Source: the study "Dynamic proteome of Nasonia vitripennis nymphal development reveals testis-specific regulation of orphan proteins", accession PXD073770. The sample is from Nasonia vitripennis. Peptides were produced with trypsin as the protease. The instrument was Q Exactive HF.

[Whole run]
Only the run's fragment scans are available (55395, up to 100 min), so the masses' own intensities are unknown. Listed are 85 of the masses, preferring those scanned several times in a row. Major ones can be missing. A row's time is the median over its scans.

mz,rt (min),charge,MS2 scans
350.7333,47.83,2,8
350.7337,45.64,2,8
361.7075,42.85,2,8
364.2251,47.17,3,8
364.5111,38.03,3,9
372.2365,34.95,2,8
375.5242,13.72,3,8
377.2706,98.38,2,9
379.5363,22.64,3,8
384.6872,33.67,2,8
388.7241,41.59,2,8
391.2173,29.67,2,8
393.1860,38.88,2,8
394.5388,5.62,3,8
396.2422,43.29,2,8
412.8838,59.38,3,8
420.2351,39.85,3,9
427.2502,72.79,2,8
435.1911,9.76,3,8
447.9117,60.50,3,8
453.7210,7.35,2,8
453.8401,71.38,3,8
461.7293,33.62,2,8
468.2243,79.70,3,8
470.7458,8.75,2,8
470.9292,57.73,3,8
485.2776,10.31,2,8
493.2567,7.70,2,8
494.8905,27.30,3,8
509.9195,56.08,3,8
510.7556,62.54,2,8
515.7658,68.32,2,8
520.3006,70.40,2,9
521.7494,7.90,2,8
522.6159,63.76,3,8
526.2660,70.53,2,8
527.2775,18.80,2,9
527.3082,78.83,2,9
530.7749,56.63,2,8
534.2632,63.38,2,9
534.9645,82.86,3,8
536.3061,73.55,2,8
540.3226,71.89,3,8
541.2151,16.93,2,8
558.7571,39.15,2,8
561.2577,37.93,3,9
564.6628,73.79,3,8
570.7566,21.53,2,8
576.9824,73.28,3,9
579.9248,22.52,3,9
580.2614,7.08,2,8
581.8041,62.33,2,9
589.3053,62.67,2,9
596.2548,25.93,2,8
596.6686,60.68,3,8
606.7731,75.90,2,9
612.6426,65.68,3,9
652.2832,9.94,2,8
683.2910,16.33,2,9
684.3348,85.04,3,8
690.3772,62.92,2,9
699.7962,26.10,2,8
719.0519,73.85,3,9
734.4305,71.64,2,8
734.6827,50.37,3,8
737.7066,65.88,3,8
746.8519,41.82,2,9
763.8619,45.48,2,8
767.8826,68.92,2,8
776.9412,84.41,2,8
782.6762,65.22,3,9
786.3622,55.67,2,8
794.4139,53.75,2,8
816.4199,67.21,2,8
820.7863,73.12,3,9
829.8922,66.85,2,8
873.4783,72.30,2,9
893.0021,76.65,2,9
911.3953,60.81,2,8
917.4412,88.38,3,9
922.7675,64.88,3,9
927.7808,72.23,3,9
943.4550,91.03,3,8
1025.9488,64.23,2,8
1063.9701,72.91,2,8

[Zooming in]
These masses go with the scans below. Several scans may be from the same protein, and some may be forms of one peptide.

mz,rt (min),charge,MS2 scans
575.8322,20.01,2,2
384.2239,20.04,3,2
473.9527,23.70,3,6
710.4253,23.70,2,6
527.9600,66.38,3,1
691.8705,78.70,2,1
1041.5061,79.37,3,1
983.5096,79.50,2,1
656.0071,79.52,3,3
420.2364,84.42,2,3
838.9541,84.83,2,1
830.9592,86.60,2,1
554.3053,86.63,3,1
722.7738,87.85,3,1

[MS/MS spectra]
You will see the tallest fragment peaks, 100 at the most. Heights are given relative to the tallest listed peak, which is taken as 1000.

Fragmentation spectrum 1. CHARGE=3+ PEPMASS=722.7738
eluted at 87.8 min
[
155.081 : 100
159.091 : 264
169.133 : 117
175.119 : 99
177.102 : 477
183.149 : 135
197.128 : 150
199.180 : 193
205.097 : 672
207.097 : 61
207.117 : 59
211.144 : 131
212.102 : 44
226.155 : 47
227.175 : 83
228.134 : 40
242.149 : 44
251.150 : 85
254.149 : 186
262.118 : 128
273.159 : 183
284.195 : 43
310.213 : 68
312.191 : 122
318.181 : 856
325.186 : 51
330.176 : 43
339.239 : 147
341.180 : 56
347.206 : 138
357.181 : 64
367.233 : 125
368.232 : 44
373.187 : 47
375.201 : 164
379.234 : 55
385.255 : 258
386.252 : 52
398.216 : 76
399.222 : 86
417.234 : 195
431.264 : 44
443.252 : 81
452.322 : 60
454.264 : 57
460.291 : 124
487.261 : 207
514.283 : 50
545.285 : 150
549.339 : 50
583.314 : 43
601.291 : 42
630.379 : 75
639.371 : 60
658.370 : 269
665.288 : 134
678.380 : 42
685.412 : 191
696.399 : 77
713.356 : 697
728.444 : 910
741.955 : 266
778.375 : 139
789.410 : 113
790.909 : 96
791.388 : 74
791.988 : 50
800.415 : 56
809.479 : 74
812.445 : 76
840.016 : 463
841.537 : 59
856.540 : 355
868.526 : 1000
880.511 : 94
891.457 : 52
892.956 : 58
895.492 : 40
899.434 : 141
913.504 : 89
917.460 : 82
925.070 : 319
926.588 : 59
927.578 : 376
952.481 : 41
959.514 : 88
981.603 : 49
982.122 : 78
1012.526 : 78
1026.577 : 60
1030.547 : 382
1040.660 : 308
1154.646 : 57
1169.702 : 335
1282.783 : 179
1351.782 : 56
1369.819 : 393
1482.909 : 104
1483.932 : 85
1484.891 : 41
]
Assignments: 175.119 y1 +R; 385.255 y3 +PI; 728.444 y6 +PFV; 856.540 y7 +K; 927.578 y8 +A; 1040.660 y9 +L; 1169.702 y10 +E; 1282.783 y11 +L; 1369.819 y12 +S; 685.412 y12++; 1482.909 y13 +I; 741.955 y13++; 840.016 y15++ +PV; 868.526 y16++ +G; 925.070 y17++ +L; 981.603 y18++ +L; 205.097 b2 +GF; 318.181 b3 +L; 431.264 b4 +L; 368.232 y3-NH3; 177.102 a2; 155.081 int(GP); 169.133 int(PV-CO); 183.149 int(PI-CO); 197.128 int(PV); 199.180 int(LL-CO); 211.144 int(PI); 226.155 int(KP); 227.175 int(LL); 254.149 int(GPV); 284.195 int(LLG); 310.213 int(PVI); 367.233 int(LGPV); 443.252 int(ISLE); 639.371 int(PVISLE)
Top candidate: GFLLGPVISLELAKPFVPIR
Probability: 99%

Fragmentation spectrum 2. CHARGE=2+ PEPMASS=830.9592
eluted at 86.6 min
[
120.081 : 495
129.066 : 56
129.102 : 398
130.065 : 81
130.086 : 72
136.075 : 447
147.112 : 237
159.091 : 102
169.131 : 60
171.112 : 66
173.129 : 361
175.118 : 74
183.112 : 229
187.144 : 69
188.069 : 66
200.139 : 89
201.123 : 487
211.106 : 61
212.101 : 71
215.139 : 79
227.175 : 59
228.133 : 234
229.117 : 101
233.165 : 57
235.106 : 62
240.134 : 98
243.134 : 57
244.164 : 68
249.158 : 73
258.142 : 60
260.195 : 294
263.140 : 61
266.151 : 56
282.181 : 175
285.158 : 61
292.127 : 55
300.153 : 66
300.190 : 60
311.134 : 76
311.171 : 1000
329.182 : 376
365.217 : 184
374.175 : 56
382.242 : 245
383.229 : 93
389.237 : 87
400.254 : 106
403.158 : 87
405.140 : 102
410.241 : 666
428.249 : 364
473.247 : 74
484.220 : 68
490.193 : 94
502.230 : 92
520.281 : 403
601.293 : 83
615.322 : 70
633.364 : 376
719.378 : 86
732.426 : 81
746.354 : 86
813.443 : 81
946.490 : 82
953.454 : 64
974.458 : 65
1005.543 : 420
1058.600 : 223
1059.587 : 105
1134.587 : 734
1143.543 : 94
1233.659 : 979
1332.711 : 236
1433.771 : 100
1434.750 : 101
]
Assignments: 147.112 y1 +K; 260.195 y2 +L; 389.237 y3 +E; 520.281 y4 +M; 633.364 y5 +I; 732.426 y6 +V; 1005.543 y8 +C[+57.0215]L; 1134.587 y9 +E; 1233.659 y10 +V; 1332.711 y11 +V; 1433.771 y12 +T; 129.066 b2 +AG; 228.133 b3 +V; 329.182 b4 +T; 428.249 b5 +V; 129.102 y1-H2O; 130.086 y1-NH3; 311.171 b4-H2O; 410.241 b5-H2O; 200.139 a3; 400.254 a5; 173.129 int(VT-CO); 183.112 int(VT-H2O); 201.123 int(VT); 211.106 int(VE-H2O); 215.139 int(EL-CO); 229.117 int(VE); 240.134 int(GVT-H2O); 243.134 int(EL); 258.142 int(GVT); 282.181 int(VTV-H2O); 300.190 int(VTV); 374.175 int(IME); 502.230 int(VEC[+57.0215]L)
Top candidate: AGVTVVEC[+57.0215]LVIMELK
Probability: 90%

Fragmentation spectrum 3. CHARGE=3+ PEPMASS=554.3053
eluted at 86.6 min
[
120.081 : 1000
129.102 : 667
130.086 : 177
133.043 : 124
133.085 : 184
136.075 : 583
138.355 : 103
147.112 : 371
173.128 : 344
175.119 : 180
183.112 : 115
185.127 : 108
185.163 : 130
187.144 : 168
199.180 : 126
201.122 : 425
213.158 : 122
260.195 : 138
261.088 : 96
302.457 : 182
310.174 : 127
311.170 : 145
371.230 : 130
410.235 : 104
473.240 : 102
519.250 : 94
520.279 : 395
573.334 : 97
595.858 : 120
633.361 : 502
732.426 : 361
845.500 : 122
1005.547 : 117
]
The same neutral mass as scan 2, at another charge and at about the same time. The peaks in common include that scan's y1, y2, y4, y5, y6 and y8.
Assignments: 147.112 y1 +K; 260.195 y2 +L; 520.279 y4 +ME; 633.361 y5 +I; 732.426 y6 +V; 845.500 y7 +L; 1005.547 y8 +C[+57.0215]; 129.102 y1-H2O; 130.086 y1-NH3; 371.230 y3-H2O; 311.170 b4-H2O; 410.235 b5-H2O; 473.240 int(VIME); 133.043 immonium C(cam)
Top candidate: AGVTVVEC[+57.0215]LVIMELK
Probability: 99%

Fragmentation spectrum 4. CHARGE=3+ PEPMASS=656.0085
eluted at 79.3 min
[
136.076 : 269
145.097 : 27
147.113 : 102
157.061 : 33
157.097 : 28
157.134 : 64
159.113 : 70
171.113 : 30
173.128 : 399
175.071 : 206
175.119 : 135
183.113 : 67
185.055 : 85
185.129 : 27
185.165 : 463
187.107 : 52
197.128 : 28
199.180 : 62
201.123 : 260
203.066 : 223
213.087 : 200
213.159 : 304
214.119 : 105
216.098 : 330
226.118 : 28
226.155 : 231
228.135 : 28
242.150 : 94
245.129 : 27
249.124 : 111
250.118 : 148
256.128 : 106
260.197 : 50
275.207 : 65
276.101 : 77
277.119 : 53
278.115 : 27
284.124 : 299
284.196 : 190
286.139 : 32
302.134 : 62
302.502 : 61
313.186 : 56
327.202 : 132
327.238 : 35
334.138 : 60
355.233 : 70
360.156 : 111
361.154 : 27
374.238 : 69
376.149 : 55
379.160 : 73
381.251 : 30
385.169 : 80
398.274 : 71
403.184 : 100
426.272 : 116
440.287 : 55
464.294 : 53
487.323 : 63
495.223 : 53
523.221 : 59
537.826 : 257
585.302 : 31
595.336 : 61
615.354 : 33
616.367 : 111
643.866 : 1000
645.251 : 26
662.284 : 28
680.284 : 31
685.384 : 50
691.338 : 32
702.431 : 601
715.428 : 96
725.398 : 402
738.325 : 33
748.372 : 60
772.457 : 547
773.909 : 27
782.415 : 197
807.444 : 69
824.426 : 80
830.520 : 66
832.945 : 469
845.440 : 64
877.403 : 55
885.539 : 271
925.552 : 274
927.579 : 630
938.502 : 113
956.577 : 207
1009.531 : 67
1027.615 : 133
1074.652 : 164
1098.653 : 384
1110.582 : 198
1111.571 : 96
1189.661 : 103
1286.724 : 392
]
Assignments: 175.119 y1 +R; 702.431 y6; 830.520 y7 +K; 927.579 y8 +P; 464.294 y8++; 1074.652 y9 +F; 537.826 y9++; 1189.661 y10 +D; 595.336 y10++; 1286.724 y11 +P; 643.866 y11++; 725.398 y12++ +Y; 782.415 y13++ +N; 832.945 y14++ +T; 203.066 b2 +DS; 302.134 b3 +V; 403.184 b4 +T; 680.284 b6 +NY; 773.909 y13-NH3++; 824.426 y14-NH3++; 185.055 b2-H2O; 284.124 b3-H2O; 385.169 b4-H2O; 662.284 b6-H2O; 175.071 a2; 159.113 int(SV-CO); 171.113 int(GI); 173.128 int(VT-CO); 183.113 int(VT-H2O); 187.107 int(SV); 201.123 int(VT); 213.087 int(PD); 216.098 int(TN); 226.155 int(PK); 245.129 int(FP); 250.118 int(NY-CO); 278.115 int(NY); 284.196 int(GIL); 360.156 int(PDF); 376.149 int(YPD); 379.160 int(TNY); 381.251 int(PGIL); 523.221 int(YPDF); 585.302 int(PDFPK); 136.076 immonium Y
Top candidate: DSVTNYPDFPKPGILFR
Probability: 99%

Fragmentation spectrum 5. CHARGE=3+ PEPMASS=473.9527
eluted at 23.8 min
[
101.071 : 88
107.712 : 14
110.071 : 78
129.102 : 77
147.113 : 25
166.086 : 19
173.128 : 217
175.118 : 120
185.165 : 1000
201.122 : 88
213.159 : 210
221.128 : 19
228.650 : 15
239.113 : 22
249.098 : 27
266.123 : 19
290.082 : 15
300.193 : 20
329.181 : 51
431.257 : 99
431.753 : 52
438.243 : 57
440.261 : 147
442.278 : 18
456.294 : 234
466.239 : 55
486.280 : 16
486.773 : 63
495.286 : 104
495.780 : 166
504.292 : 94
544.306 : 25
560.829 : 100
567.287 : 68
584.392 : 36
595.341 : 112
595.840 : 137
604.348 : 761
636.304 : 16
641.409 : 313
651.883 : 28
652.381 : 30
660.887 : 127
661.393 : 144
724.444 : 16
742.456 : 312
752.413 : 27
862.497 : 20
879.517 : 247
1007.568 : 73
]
Assignments: 175.118 y1 +R; 456.294 y4 +PAI; 228.650 y4++; 584.392 y5 +K; 641.409 y6 +G; 742.456 y7 +T; 879.517 y8 +H; 440.261 y8++; 1007.568 y9 +Q; 504.292 y9++; 560.829 y10++ +I; 604.348 y11++ +S; 660.887 y12++ +I; 213.159 b2 +VI; 300.193 b3 +S; 724.444 y7-H2O; 862.497 y8-NH3; 431.257 y8-H2O++; 431.753 y8-NH3++; 495.286 y9-H2O++; 495.780 y9-NH3++; 595.341 y11-H2O++; 595.840 y11-NH3++; 651.883 y12-H2O++; 652.381 y12-NH3++; 185.165 a2; 173.128 int(IS-CO); 201.122 int(IS); 239.113 int(HT); 266.123 int(QH); 329.181 int(SIQ); 466.239 int(SIQH); 101.071 immonium Q; 110.071 immonium H; 661.393 y12++ isotope
Top candidate: VISIQHTGKPAIR
Probability: 99%

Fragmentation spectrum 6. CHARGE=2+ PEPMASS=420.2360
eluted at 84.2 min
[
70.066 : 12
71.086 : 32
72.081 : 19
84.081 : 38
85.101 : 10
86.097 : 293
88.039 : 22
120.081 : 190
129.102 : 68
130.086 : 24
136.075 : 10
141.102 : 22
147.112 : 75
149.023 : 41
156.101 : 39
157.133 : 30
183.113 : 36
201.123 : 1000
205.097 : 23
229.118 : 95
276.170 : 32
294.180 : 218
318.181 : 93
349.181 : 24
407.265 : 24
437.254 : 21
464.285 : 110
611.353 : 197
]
Assignments: 147.112 y1 +K; 294.180 y2 +F; 407.265 y3 +I; 464.285 y4 +G; 611.353 y5 +F; 229.118 b2 +DI; 129.102 y1-H2O; 130.086 y1-NH3; 276.170 y2-H2O; 88.039 a1; 201.123 a2; 205.097 int(FG); 318.181 int(IFG); 84.081 immonium K-NH3; 86.097 immonium L/I; 120.081 immonium F
Top candidate: DIFGIFK
Probability: 99%

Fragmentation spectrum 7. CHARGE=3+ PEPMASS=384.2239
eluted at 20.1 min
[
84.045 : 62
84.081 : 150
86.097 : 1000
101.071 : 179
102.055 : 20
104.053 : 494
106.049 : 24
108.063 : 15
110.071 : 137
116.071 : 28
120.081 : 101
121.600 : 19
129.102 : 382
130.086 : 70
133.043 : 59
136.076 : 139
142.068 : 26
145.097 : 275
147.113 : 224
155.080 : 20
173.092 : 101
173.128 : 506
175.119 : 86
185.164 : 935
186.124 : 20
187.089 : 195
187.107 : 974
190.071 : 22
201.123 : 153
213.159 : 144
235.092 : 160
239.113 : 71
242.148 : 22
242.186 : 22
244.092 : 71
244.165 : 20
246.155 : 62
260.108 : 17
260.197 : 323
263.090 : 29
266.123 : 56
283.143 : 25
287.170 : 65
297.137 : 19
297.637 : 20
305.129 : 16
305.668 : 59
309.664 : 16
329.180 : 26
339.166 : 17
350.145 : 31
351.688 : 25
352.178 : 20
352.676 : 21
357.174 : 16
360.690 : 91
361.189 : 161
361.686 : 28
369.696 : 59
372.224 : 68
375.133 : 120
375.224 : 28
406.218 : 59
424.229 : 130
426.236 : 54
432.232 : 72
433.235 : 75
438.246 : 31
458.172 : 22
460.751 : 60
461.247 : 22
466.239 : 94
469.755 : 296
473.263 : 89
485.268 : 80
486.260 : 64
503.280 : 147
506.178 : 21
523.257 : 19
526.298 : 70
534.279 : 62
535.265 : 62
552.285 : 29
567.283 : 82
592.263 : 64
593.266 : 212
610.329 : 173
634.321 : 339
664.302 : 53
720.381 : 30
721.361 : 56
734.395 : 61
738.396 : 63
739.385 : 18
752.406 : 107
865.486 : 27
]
Against scan 5, the neutral mass is about 269.19 Da lighter. Shared peaks include that scan's b2. Moved by the same mass, divided by the ion's charge: that scan's y4 to 187.107 (y2 here), y6 to 372.224 (y4 here), y7 to 473.263 (y5 here), y8 to 610.329 (y6 here), y8++ to 305.668 (y6++ here).
Assignments: 187.107 y2 +PA; 372.224 y4 +GK; 473.263 y5 +T; 610.329 y6 +H; 305.668 y6++; 738.396 y7 +Q; 369.696 y7++; 426.236 y8++ +I; 469.755 y9++ +S; 526.298 y10++ +I; 213.159 b2 +VI; 720.381 y7-H2O; 721.361 y7-NH3; 360.690 y7-H2O++; 361.189 y7-NH3++; 460.751 y9-H2O++; 461.247 y9-NH3++; 185.164 a2; 173.128 int(IS-CO); 186.124 int(GK); 201.123 int(IS); 239.113 int(HT); 242.148 int(IQ); 266.123 int(QH); 287.170 int(TGK); 329.180 int(SIQ); 424.229 int(HTGK); 466.239 int(SIQH); 84.045 immonium Q-NH3; 84.081 immonium K-NH3; 86.097 immonium L/I; 101.071 immonium Q; 110.071 immonium H
Top candidate: VISIQHTGKPA
Probability: 99%

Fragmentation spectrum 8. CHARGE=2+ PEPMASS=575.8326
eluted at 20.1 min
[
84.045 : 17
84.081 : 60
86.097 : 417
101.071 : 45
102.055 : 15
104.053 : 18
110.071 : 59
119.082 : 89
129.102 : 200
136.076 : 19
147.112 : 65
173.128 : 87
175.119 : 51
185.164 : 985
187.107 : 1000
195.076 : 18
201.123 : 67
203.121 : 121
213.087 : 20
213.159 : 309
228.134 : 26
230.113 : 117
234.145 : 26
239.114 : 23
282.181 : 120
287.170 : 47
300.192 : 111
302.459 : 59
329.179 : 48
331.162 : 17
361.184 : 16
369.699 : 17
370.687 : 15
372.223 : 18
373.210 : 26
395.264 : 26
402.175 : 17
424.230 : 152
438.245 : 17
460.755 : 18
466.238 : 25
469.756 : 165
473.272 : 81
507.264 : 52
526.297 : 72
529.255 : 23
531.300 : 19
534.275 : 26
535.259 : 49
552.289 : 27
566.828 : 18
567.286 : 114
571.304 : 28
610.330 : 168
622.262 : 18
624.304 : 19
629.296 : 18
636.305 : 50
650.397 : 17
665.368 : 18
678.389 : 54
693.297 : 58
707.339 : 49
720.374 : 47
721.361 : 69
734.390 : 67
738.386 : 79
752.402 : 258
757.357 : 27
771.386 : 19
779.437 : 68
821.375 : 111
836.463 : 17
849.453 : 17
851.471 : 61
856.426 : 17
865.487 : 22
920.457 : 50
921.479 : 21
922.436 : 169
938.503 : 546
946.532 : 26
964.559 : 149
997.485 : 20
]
The same neutral mass as scan 7, at another charge and at about the same time. The peaks in common include scan 7's y2, y4, y5, y6, y7, y7++, y9++ and y10++.
Assignments: 187.107 y2 +PA; 372.223 y4 +GK; 473.272 y5 +T; 610.330 y6 +H; 738.386 y7 +Q; 369.699 y7++; 851.471 y8 +I; 938.503 y9 +S; 469.756 y9++; 526.297 y10++ +I; 213.159 b2 +VI; 300.192 b3 +S; 678.389 b6 +IQH; 779.437 b7 +T; 836.463 b8 +G; 964.559 b9 +K; 228.134 y5-H2O++; 720.374 y7-H2O; 721.361 y7-NH3; 361.184 y7-NH3++; 921.479 y9-NH3; 460.755 y9-H2O++; 282.181 b3-H2O; 395.264 b4-H2O; 185.164 a2; 650.397 a6; 566.828 parent-H2O++; 173.128 int(IS-CO); 201.123 int(IS); 239.114 int(HT); 287.170 int(TGK); 329.179 int(SIQ); 424.230 int(HTGK); 466.238 int(SIQH); 84.045 immonium Q-NH3; 84.081 immonium K-NH3; 86.097 immonium L/I; 101.071 immonium Q; 110.071 immonium H
Top candidate: VISIQHTGKPA
Probability: 99%

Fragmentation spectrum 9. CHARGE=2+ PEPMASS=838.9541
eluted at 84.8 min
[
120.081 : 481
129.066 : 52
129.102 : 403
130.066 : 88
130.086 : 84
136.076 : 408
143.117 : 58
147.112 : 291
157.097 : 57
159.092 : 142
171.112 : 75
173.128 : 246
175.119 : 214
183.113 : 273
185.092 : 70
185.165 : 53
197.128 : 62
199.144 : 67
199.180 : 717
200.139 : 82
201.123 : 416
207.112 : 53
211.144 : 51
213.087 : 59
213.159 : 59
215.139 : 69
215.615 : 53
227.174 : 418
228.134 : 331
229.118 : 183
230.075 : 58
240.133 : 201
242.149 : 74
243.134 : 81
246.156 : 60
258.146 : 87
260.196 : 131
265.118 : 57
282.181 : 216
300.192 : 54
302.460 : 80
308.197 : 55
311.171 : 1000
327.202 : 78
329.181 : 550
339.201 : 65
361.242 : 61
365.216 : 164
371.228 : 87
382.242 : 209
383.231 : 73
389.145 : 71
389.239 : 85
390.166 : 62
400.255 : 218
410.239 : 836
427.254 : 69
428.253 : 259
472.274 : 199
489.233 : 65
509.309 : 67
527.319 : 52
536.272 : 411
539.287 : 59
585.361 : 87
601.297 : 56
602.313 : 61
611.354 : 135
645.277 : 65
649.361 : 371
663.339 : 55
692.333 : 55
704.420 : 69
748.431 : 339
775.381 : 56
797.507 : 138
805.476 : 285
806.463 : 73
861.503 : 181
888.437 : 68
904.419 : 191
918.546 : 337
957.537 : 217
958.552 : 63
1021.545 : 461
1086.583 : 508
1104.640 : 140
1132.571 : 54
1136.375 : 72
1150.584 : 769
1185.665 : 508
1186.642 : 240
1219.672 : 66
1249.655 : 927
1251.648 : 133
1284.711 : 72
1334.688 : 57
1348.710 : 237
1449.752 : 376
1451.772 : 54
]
Against scan 2, this peptide measures about 15.99 Da heavier. The peaks in common include scan 2's b2, b3, b4, b5, y1, y2 and y3. Moved by the same mass: that scan's y4 to 536.272, y5 to 649.361, y6 to 748.431, y8 to 1021.545, y9 to 1150.584.
Assignments: 147.112 y1 +K; 260.196 y2 +L; 389.239 y3 +E; 536.272 y4 +M[+15.9949]; 649.361 y5 +I; 748.431 y6 +V; 861.503 y7 +L; 1021.545 y8 +C[+57.0215]; 1150.584 y9 +E; 1249.655 y10 +V; 1348.710 y11 +V; 1449.752 y12 +T; 129.066 b2 +AG; 228.134 b3 +V; 329.181 b4 +T; 428.253 b5 +V; 527.319 b6 +V; 129.102 y1-H2O; 130.086 y1-NH3; 371.228 y3-H2O; 472.274 y4-CH4SO; 585.361 y5-CH4SO; 797.507 y7-CH4SO; 957.537 y8-CH4SO; 1086.583 y9-CH4SO; 1132.571 y9-H2O; 311.171 b4-H2O; 410.239 b5-H2O; 509.309 b6-H2O; 200.139 a3; 400.255 a5; 157.097 int(GV); 173.128 int(VT-CO); 183.113 int(VT-H2O); 185.165 int(LV-CO); 199.144 int(VV); 201.123 int(VT); 213.159 int(LV); 215.139 int(EL-CO); 229.118 int(VE); 240.133 int(GVT-H2O); 243.134 int(EL); 258.146 int(GVT); 282.181 int(VTV-H2O); 300.192 int(VTV); 389.145 int(VEC[+57.0215]); 390.166 int(IM[+15.9949]E)
Top candidate: AGVTVVEC[+57.0215]LVIM[+15.9949]ELK
Probability: 99%

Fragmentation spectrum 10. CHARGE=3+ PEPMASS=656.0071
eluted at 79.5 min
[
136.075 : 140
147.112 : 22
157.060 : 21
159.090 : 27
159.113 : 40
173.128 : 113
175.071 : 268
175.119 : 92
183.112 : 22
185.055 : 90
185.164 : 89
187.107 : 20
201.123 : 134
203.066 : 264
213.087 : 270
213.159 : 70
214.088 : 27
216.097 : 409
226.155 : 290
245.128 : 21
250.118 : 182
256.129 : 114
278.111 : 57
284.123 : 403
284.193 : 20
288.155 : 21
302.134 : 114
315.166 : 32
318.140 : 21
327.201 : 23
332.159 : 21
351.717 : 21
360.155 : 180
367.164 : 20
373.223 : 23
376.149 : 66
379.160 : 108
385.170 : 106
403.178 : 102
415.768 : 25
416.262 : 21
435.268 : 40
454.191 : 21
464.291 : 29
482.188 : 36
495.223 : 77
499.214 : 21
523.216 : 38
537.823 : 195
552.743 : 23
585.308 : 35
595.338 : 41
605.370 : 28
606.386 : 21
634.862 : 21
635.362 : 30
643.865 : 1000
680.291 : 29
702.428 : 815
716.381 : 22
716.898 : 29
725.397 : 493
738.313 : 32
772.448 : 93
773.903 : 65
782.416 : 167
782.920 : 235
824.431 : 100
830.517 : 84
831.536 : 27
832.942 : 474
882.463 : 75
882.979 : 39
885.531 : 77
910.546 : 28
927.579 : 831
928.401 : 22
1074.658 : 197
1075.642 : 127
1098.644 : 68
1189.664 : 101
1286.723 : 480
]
The same precursor as scan 4 and at about the same time. Recurring here: scan 4's y9++, y10, y10++, y11, y11++, y12++, y13++ and y14++.
Assignments: 175.119 y1 +R; 435.268 y3 +LF; 605.370 y5 +GI; 702.428 y6 +P; 351.717 y6++; 830.517 y7 +K; 415.768 y7++; 927.579 y8 +P; 464.291 y8++; 1074.658 y9 +F; 537.823 y9++; 1189.664 y10 +D; 595.338 y10++; 1286.723 y11 +P; 643.865 y11++; 725.397 y12++ +Y; 782.416 y13++ +N; 832.942 y14++ +T; 882.463 y15++ +V; 203.066 b2 +DS; 302.134 b3 +V; 403.178 b4 +T; 680.291 b6 +NY; 910.546 y8-NH3; 634.862 y11-H2O++; 635.362 y11-NH3++; 716.381 y12-H2O++; 773.903 y13-NH3++; 824.431 y14-NH3++; 185.055 b2-H2O; 284.123 b3-H2O; 385.170 b4-H2O; 499.214 b5-H2O; 175.071 a2; 159.113 int(SV-CO); 173.128 int(VT-CO); 183.112 int(VT-H2O); 187.107 int(SV); 201.123 int(VT); 213.087 int(PD); 216.097 int(TN); 226.155 int(PK); 245.128 int(FP); 250.118 int(NY-CO); 278.111 int(NY); 288.155 int(SVT); 315.166 int(VTN); 360.155 int(PDF); 373.223 int(FPK); 376.149 int(YPD); 379.160 int(TNY); 523.216 int(YPDF); 136.075 immonium Y; 214.088 int(PD) isotope; 782.920 y13++ isotope
Top candidate: DSVTNYPDFPKPGILFR
Probability: 99%

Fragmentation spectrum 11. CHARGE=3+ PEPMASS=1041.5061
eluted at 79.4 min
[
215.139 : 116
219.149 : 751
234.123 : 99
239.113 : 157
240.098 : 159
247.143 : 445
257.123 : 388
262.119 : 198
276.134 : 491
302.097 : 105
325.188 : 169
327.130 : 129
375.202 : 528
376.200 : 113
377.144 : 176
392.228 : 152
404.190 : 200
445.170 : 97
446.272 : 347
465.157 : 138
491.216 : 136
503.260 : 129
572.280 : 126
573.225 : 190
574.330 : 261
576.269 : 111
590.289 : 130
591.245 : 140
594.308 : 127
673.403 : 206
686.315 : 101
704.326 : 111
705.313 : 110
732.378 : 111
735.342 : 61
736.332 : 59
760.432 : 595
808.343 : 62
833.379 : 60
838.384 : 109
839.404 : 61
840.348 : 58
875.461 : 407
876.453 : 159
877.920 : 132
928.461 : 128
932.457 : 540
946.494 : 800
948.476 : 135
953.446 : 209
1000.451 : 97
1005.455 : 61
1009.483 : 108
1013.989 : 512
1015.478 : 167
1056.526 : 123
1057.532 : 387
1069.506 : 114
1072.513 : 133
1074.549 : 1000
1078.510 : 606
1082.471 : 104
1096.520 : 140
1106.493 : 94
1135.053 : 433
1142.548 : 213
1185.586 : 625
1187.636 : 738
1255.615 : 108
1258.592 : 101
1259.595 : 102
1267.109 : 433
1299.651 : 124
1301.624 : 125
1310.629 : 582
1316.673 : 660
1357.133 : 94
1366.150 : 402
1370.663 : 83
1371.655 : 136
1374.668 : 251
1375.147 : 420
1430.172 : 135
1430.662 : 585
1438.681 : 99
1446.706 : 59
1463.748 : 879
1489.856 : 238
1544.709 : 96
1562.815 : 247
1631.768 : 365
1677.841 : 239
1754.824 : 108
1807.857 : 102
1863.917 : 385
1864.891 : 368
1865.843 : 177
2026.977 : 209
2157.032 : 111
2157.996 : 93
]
Assignments: 446.272 y4; 574.330 y5 +Q; 673.403 y6 +V; 760.432 y7 +S; 875.461 y8 +D; 946.494 y9 +A; 1074.549 y10 +Q; 1187.636 y11 +I; 1316.673 y12 +E; 1463.748 y13 +F; 732.378 y13++; 1562.815 y14 +V; 1677.841 y15 +D; 1863.917 y17 +GE; 932.457 y17++; 2026.977 y18 +Y; 1013.989 y18++; 1078.510 y19++ +E; 1135.053 y20++ +L; 1185.586 y21++ +T; 1267.109 y22++ +Y; 1310.629 y23++ +S; 1438.681 y25++ +QQ; 247.143 b2 +VF; 375.202 b3 +Q; 503.260 b4 +Q; 590.289 b5 +S; 1096.520 b9; 1259.595 b10 +Y; 1057.532 y10-NH3; 1299.651 y12-NH3; 1069.506 y19-H2O++; 1258.592 y22-NH3++; 1301.624 y23-H2O++; 1366.150 y24-NH3++; 1430.172 y25-NH3++; 572.280 b5-H2O; 735.342 b6-H2O; 736.332 b6-NH3; 219.149 a2; 215.139 int(TL); 257.123 int(QQ); 276.134 int(FQ); 302.097 int(GED); 404.190 int(FQQ); 491.216 int(EDVF)
Top candidate: VFQQSYTLEYGEDVFEIQADSVQGNKK
Probability: 99%

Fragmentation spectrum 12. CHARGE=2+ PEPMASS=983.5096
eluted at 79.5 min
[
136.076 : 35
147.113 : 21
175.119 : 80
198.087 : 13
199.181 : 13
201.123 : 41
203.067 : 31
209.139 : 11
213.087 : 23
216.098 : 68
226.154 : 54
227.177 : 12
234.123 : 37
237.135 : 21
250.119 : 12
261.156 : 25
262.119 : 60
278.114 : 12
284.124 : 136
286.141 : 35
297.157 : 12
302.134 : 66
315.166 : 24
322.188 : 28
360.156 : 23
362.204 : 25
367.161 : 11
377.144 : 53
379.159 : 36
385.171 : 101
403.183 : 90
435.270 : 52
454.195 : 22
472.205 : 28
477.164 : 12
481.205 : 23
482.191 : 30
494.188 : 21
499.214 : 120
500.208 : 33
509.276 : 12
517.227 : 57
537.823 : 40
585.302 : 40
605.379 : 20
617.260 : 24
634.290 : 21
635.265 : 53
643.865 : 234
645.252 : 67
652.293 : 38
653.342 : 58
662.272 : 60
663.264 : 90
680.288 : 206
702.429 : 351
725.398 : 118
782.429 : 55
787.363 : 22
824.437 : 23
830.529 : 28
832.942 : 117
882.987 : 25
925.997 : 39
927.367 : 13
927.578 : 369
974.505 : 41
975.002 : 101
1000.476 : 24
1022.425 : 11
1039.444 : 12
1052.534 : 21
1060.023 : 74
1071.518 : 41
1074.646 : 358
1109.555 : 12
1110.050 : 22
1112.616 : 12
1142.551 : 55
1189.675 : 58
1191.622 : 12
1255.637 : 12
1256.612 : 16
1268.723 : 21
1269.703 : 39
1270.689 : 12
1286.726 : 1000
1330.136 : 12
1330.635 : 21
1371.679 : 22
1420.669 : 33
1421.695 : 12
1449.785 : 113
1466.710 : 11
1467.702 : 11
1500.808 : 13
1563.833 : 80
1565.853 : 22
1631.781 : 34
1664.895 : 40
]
Same neutral mass as scan 4, in a different charge state and at about the same time. Shared peaks include scan 4's y9, y9++, y10, y11, y11++, y12++, y13++ and y14++.
Assignments: 175.119 y1 +R; 322.188 y2 +F; 435.270 y3 +L; 605.379 y5 +GI; 702.429 y6 +P; 830.529 y7 +K; 927.578 y8 +P; 1074.646 y9 +F; 537.823 y9++; 1189.675 y10 +D; 1286.726 y11 +P; 643.865 y11++; 1449.785 y12 +Y; 725.398 y12++; 1563.833 y13 +N; 782.429 y13++; 1664.895 y14 +T; 832.942 y14++; 925.997 y16++ +SV; 203.067 b2 +DS; 302.134 b3 +V; 403.183 b4 +T; 517.227 b5 +N; 680.288 b6 +Y; 1039.444 b9 +PDF; 1268.723 y11-H2O; 1269.703 y11-NH3; 824.437 y14-NH3++; 284.124 b3-H2O; 385.171 b4-H2O; 499.214 b5-H2O; 662.272 b6-H2O; 663.264 b6-NH3; 1022.425 b9-NH3; 652.293 a6; 974.505 parent-H2O++; 975.002 parent-NH3++; 198.087 int(TN-H2O); 199.181 int(IL-CO); 201.123 int(VT); 213.087 int(PD); 216.098 int(TN); 226.154 int(PK); 227.177 int(IL); 250.119 int(NY-CO); 278.114 int(NY); 297.157 int(VTN-H2O); 315.166 int(VTN); 360.156 int(PDF); 379.159 int(TNY); 585.302 int(PDFPK); 136.076 immonium Y
Top candidate: DSVTNYPDFPKPGILFR
Probability: 99%

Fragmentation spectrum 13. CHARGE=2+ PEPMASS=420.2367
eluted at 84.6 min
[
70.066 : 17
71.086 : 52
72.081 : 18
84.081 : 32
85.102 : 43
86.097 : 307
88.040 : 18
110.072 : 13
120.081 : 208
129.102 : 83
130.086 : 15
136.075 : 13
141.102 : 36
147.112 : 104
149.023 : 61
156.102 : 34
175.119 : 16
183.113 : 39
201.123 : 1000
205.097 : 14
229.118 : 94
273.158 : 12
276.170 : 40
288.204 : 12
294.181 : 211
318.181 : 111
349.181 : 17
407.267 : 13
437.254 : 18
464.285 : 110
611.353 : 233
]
The same precursor as scan 6 and at about the same time. Recurring here: that scan's b2, y1, y2, y3, y4 and y5.
Assignments: 147.112 y1 +K; 294.181 y2 +F; 407.267 y3 +I; 464.285 y4 +G; 611.353 y5 +F; 229.118 b2 +DI; 129.102 y1-H2O; 130.086 y1-NH3; 276.170 y2-H2O; 88.040 a1; 201.123 a2; 205.097 int(FG); 318.181 int(IFG); 84.081 immonium K-NH3; 86.097 immonium L/I; 120.081 immonium F
Top candidate: DIFGIFK
Probability: 99%

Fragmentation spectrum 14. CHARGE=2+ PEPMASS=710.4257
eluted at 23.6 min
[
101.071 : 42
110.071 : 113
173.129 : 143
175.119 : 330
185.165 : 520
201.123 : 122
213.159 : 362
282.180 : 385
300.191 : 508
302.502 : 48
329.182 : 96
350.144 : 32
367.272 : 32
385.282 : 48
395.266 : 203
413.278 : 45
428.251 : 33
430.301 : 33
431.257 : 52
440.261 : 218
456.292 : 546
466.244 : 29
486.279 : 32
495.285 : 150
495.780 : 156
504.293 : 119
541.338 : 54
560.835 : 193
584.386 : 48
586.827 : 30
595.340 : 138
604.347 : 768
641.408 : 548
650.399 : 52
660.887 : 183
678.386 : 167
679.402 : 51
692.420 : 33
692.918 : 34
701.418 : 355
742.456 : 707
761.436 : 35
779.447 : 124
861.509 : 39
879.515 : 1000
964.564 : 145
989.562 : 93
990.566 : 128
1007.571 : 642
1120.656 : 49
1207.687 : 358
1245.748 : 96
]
Same neutral mass as scan 5, in a different charge state and at about the same time. The peaks in common include scan 5's y7, y8, y8++, y9, y9++, y10++, y11++ and y12++.
Assignments: 175.119 y1 +R; 456.292 y4 +PAI; 584.386 y5 +K; 641.408 y6 +G; 742.456 y7 +T; 879.515 y8 +H; 440.261 y8++; 1007.571 y9 +Q; 504.293 y9++; 1120.656 y10 +I; 560.835 y10++; 1207.687 y11 +S; 604.347 y11++; 660.887 y12++ +I; 213.159 b2 +VI; 300.191 b3 +S; 413.278 b4 +I; 541.338 b5 +Q; 678.386 b6 +H; 779.447 b7 +T; 964.564 b9 +GK; 861.509 y8-H2O; 431.257 y8-H2O++; 989.562 y9-H2O; 495.285 y9-H2O++; 495.780 y9-NH3++; 595.340 y11-H2O++; 282.180 b3-H2O; 395.266 b4-H2O; 761.436 b7-H2O; 185.165 a2; 385.282 a4; 650.399 a6; 701.418 parent-H2O++; 173.129 int(IS-CO); 201.123 int(IS); 329.182 int(SIQ); 466.244 int(SIQH); 101.071 immonium Q; 110.071 immonium H
Top candidate: VISIQHTGKPAIR
Probability: 99%

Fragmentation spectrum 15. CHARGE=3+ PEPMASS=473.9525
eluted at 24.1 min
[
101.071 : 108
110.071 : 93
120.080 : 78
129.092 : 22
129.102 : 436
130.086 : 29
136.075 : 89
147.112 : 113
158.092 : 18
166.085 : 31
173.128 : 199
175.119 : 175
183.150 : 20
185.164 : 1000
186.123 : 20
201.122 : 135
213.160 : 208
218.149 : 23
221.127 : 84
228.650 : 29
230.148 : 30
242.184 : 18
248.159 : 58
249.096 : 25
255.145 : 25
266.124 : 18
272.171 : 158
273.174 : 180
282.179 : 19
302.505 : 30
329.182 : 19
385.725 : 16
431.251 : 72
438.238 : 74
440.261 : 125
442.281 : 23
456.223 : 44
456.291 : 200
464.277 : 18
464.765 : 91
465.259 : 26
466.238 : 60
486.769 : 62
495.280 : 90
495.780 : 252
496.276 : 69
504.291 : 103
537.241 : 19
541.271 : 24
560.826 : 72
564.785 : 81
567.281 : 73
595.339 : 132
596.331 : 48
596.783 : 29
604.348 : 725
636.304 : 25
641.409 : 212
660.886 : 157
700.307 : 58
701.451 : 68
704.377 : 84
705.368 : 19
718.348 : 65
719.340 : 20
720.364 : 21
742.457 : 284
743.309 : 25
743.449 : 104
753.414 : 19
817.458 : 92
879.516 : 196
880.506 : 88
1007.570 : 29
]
Same precursor as scan 5 and at about the same time. Recurring here: scan 5's y7, y8, y8++, y9, y9++, y10++, y11++ and y12++.
Assignments: 175.119 y1 +R; 456.291 y4 +PAI; 228.650 y4++; 641.409 y6 +GK; 742.457 y7 +T; 879.516 y8 +H; 440.261 y8++; 1007.570 y9 +Q; 504.291 y9++; 560.826 y10++ +I; 604.348 y11++ +S; 660.886 y12++ +I; 213.160 b2 +VI; 158.092 y1-NH3; 431.251 y8-H2O++; 495.280 y9-H2O++; 495.780 y9-NH3++; 595.339 y11-H2O++; 282.179 b3-H2O; 185.164 a2; 173.128 int(IS-CO); 186.123 int(GK); 201.122 int(IS); 266.124 int(QH); 329.182 int(SIQ); 466.238 int(SIQH); 101.071 immonium Q; 110.071 immonium H
Top candidate: VISIQHTGKPAIR
Probability: 99%

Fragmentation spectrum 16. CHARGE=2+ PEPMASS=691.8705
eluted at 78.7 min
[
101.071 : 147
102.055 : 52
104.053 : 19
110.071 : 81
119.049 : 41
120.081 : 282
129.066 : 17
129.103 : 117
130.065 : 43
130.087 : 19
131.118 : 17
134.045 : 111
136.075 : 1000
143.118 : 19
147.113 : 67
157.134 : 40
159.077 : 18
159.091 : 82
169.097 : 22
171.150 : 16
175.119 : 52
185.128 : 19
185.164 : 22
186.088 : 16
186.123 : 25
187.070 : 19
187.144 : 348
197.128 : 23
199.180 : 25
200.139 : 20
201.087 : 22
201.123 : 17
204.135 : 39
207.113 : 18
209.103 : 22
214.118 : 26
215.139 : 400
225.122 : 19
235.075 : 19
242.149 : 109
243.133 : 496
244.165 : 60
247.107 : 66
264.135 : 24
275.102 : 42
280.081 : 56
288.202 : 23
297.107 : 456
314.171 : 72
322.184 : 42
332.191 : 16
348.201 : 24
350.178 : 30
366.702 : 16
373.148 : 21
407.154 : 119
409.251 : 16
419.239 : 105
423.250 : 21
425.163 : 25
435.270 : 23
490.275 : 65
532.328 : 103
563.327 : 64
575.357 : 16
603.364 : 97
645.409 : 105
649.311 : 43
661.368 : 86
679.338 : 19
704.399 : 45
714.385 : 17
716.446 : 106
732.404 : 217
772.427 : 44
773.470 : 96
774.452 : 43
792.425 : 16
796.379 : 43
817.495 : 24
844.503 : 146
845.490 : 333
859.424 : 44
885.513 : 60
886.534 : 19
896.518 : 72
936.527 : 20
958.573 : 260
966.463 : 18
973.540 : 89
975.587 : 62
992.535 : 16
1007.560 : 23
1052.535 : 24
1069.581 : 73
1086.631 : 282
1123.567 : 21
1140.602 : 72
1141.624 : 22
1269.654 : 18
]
Assignments: 134.045 y1 +D; 297.107 y2 +Y; 425.163 y3 +Q; 859.424 y7; 1069.581 y9 +PI; 1140.602 y10 +A; 1269.654 y11 +E; 243.133 b2 +IE; 314.171 b3 +A; 661.368 b6 +PIH; 732.404 b7 +A; 366.702 b7++; 845.490 b8 +L; 423.250 b8++; 958.573 b9 +L; 1086.631 b10 +Q; 407.154 y3-H2O; 1052.535 y9-NH3; 1123.567 y10-NH3; 225.122 b2-H2O; 322.184 b6-H2O++; 714.385 b7-H2O; 215.139 a2; 817.495 a8; 157.134 int(AL-CO); 169.097 int(AP); 185.128 int(AL); 201.087 int(EA); 209.103 int(HA); 242.149 int(LQ); 348.201 int(PIH); 419.239 int(APIH); 435.270 int(IHAL); 532.328 int(PIHAL); 645.409 int(PIHALL); 101.071 immonium Q; 102.055 immonium E; 110.071 immonium H; 136.075 immonium Y
Top candidate: IEAPIHALLQYD
Probability: 99%

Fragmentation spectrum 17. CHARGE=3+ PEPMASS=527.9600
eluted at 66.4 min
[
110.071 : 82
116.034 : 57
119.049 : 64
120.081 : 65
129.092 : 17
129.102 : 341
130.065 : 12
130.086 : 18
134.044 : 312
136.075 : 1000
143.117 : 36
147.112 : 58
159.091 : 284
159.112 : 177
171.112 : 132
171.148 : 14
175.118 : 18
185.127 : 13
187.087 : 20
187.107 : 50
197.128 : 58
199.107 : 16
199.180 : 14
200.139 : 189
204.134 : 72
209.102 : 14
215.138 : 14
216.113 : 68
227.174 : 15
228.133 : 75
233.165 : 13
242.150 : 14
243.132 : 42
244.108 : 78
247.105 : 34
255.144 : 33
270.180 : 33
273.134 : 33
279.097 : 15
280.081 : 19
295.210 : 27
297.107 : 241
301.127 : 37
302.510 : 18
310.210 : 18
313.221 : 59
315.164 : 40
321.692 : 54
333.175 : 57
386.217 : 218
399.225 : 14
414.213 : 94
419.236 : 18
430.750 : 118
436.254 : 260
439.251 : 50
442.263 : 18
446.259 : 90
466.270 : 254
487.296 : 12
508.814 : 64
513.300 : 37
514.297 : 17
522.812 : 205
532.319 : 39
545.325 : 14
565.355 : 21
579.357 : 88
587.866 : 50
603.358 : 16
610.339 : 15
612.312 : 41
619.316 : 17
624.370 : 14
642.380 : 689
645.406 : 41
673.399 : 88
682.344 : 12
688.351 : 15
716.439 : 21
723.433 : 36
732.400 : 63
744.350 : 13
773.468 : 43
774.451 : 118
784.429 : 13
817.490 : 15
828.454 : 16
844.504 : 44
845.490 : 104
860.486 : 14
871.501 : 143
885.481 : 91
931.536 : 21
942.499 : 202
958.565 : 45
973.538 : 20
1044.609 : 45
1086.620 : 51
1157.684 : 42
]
Against scan 16, the neutral mass is about 199.13 Da heavier. Recurring here: scan 16's y1 and y2. Shifted by that mass, divided by the ion's charge: scan 16's b2 to 442.263 (b4 here), b3 to 513.300 (b5 here), b6 to 860.486 (b8 here), b7 to 931.536 (b9 here), b7++ to 466.270 (b9++ here).
Assignments: 134.044 y1 +D; 297.107 y2 +Y; 200.139 b2 +AK; 313.221 b3 +I; 442.263 b4 +E; 513.300 b5 +A; 723.433 b7 +PI; 860.486 b8 +H; 430.750 b8++; 931.536 b9 +A; 466.270 b9++; 1044.609 b10 +L; 522.812 b10++; 1157.684 b11 +L; 579.357 b11++; 116.034 y1-H2O; 279.097 y2-H2O; 295.210 b3-H2O; 514.297 b10-NH3++; 419.236 int(APIH); 532.319 int(PIHAL); 645.406 int(PIHALL); 110.071 immonium H; 136.075 immonium Y
Top candidate: AKIEAPIHALLQYD
Probability: 99%
Apparently also in the isolation window: LGGWPVLEGK (2+, m/z 528.30): 147.112 y1; 171.112 b2; 204.134 y2; 228.133 b3; 333.175 y3; 414.213 b4; 446.259 y4; 545.325 y5; 642.380 y6; 828.454 y7; 885.481 y8; 942.499 y9

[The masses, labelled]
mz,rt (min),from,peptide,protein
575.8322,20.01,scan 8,VISIQHTGKPA,SHSP domain-containing protein (A0A7M7G6A0)
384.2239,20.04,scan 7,VISIQHTGKPA,SHSP domain-containing protein (A0A7M7G6A0)
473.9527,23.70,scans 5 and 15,VISIQHTGKPAIR,SHSP domain-containing protein (A0A7M7G6A0)
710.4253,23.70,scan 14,VISIQHTGKPAIR,SHSP domain-containing protein (A0A7M7G6A0)
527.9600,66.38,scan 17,AKIEAPIHALLQYD,Adenine phosphoribosyltransferase (A0A7M7HAH9)
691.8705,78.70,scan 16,IEAPIHALLQYD,Adenine phosphoribosyltransferase (A0A7M7HAH9)
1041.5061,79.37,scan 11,VFQQSYTLEYGEDVFEIQADSVQGNKK,Adenine phosphoribosyltransferase (A0A7M7HAH9)
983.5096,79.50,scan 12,DSVTNYPDFPKPGILFR,Adenine phosphoribosyltransferase (A0A7M7HAH9)
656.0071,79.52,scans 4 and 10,DSVTNYPDFPKPGILFR,Adenine phosphoribosyltransferase (A0A7M7HAH9)
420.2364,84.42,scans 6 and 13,DIFGIFK,Adenine phosphoribosyltransferase (A0A7M7HAH9)
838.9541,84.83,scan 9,AGVTVVEC[+57.0215]LVIM[+15.9949]ELK,Adenine phosphoribosyltransferase (A0A7M7HAH9)
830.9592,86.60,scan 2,AGVTVVEC[+57.0215]LVIMELK,Adenine phosphoribosyltransferase (A0A7M7HAH9)
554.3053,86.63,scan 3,AGVTVVEC[+57.0215]LVIMELK,Adenine phosphoribosyltransferase (A0A7M7HAH9)
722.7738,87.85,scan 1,GFLLGPVISLELAKPFVPIR,Adenine phosphoribosyltransferase (A0A7M7HAH9)

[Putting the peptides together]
- Scans 1, 2, 3, 4, 6, 9, 10, 11, 12, 13, 16 and 17: 7 peptides of Adenine phosphoribosyltransferase (100118164, A0A7M7HAH9). These scans cover residues 12-35, 66-85, 94-120, 144-158 and 164-177 of its 177 residues.
- Scans 5, 7, 8, 14 and 15: 2 peptides of SHSP domain-containing protein (100118132, A0A7M7G6A0). These scans cover residues 182-194 of its 208 residues.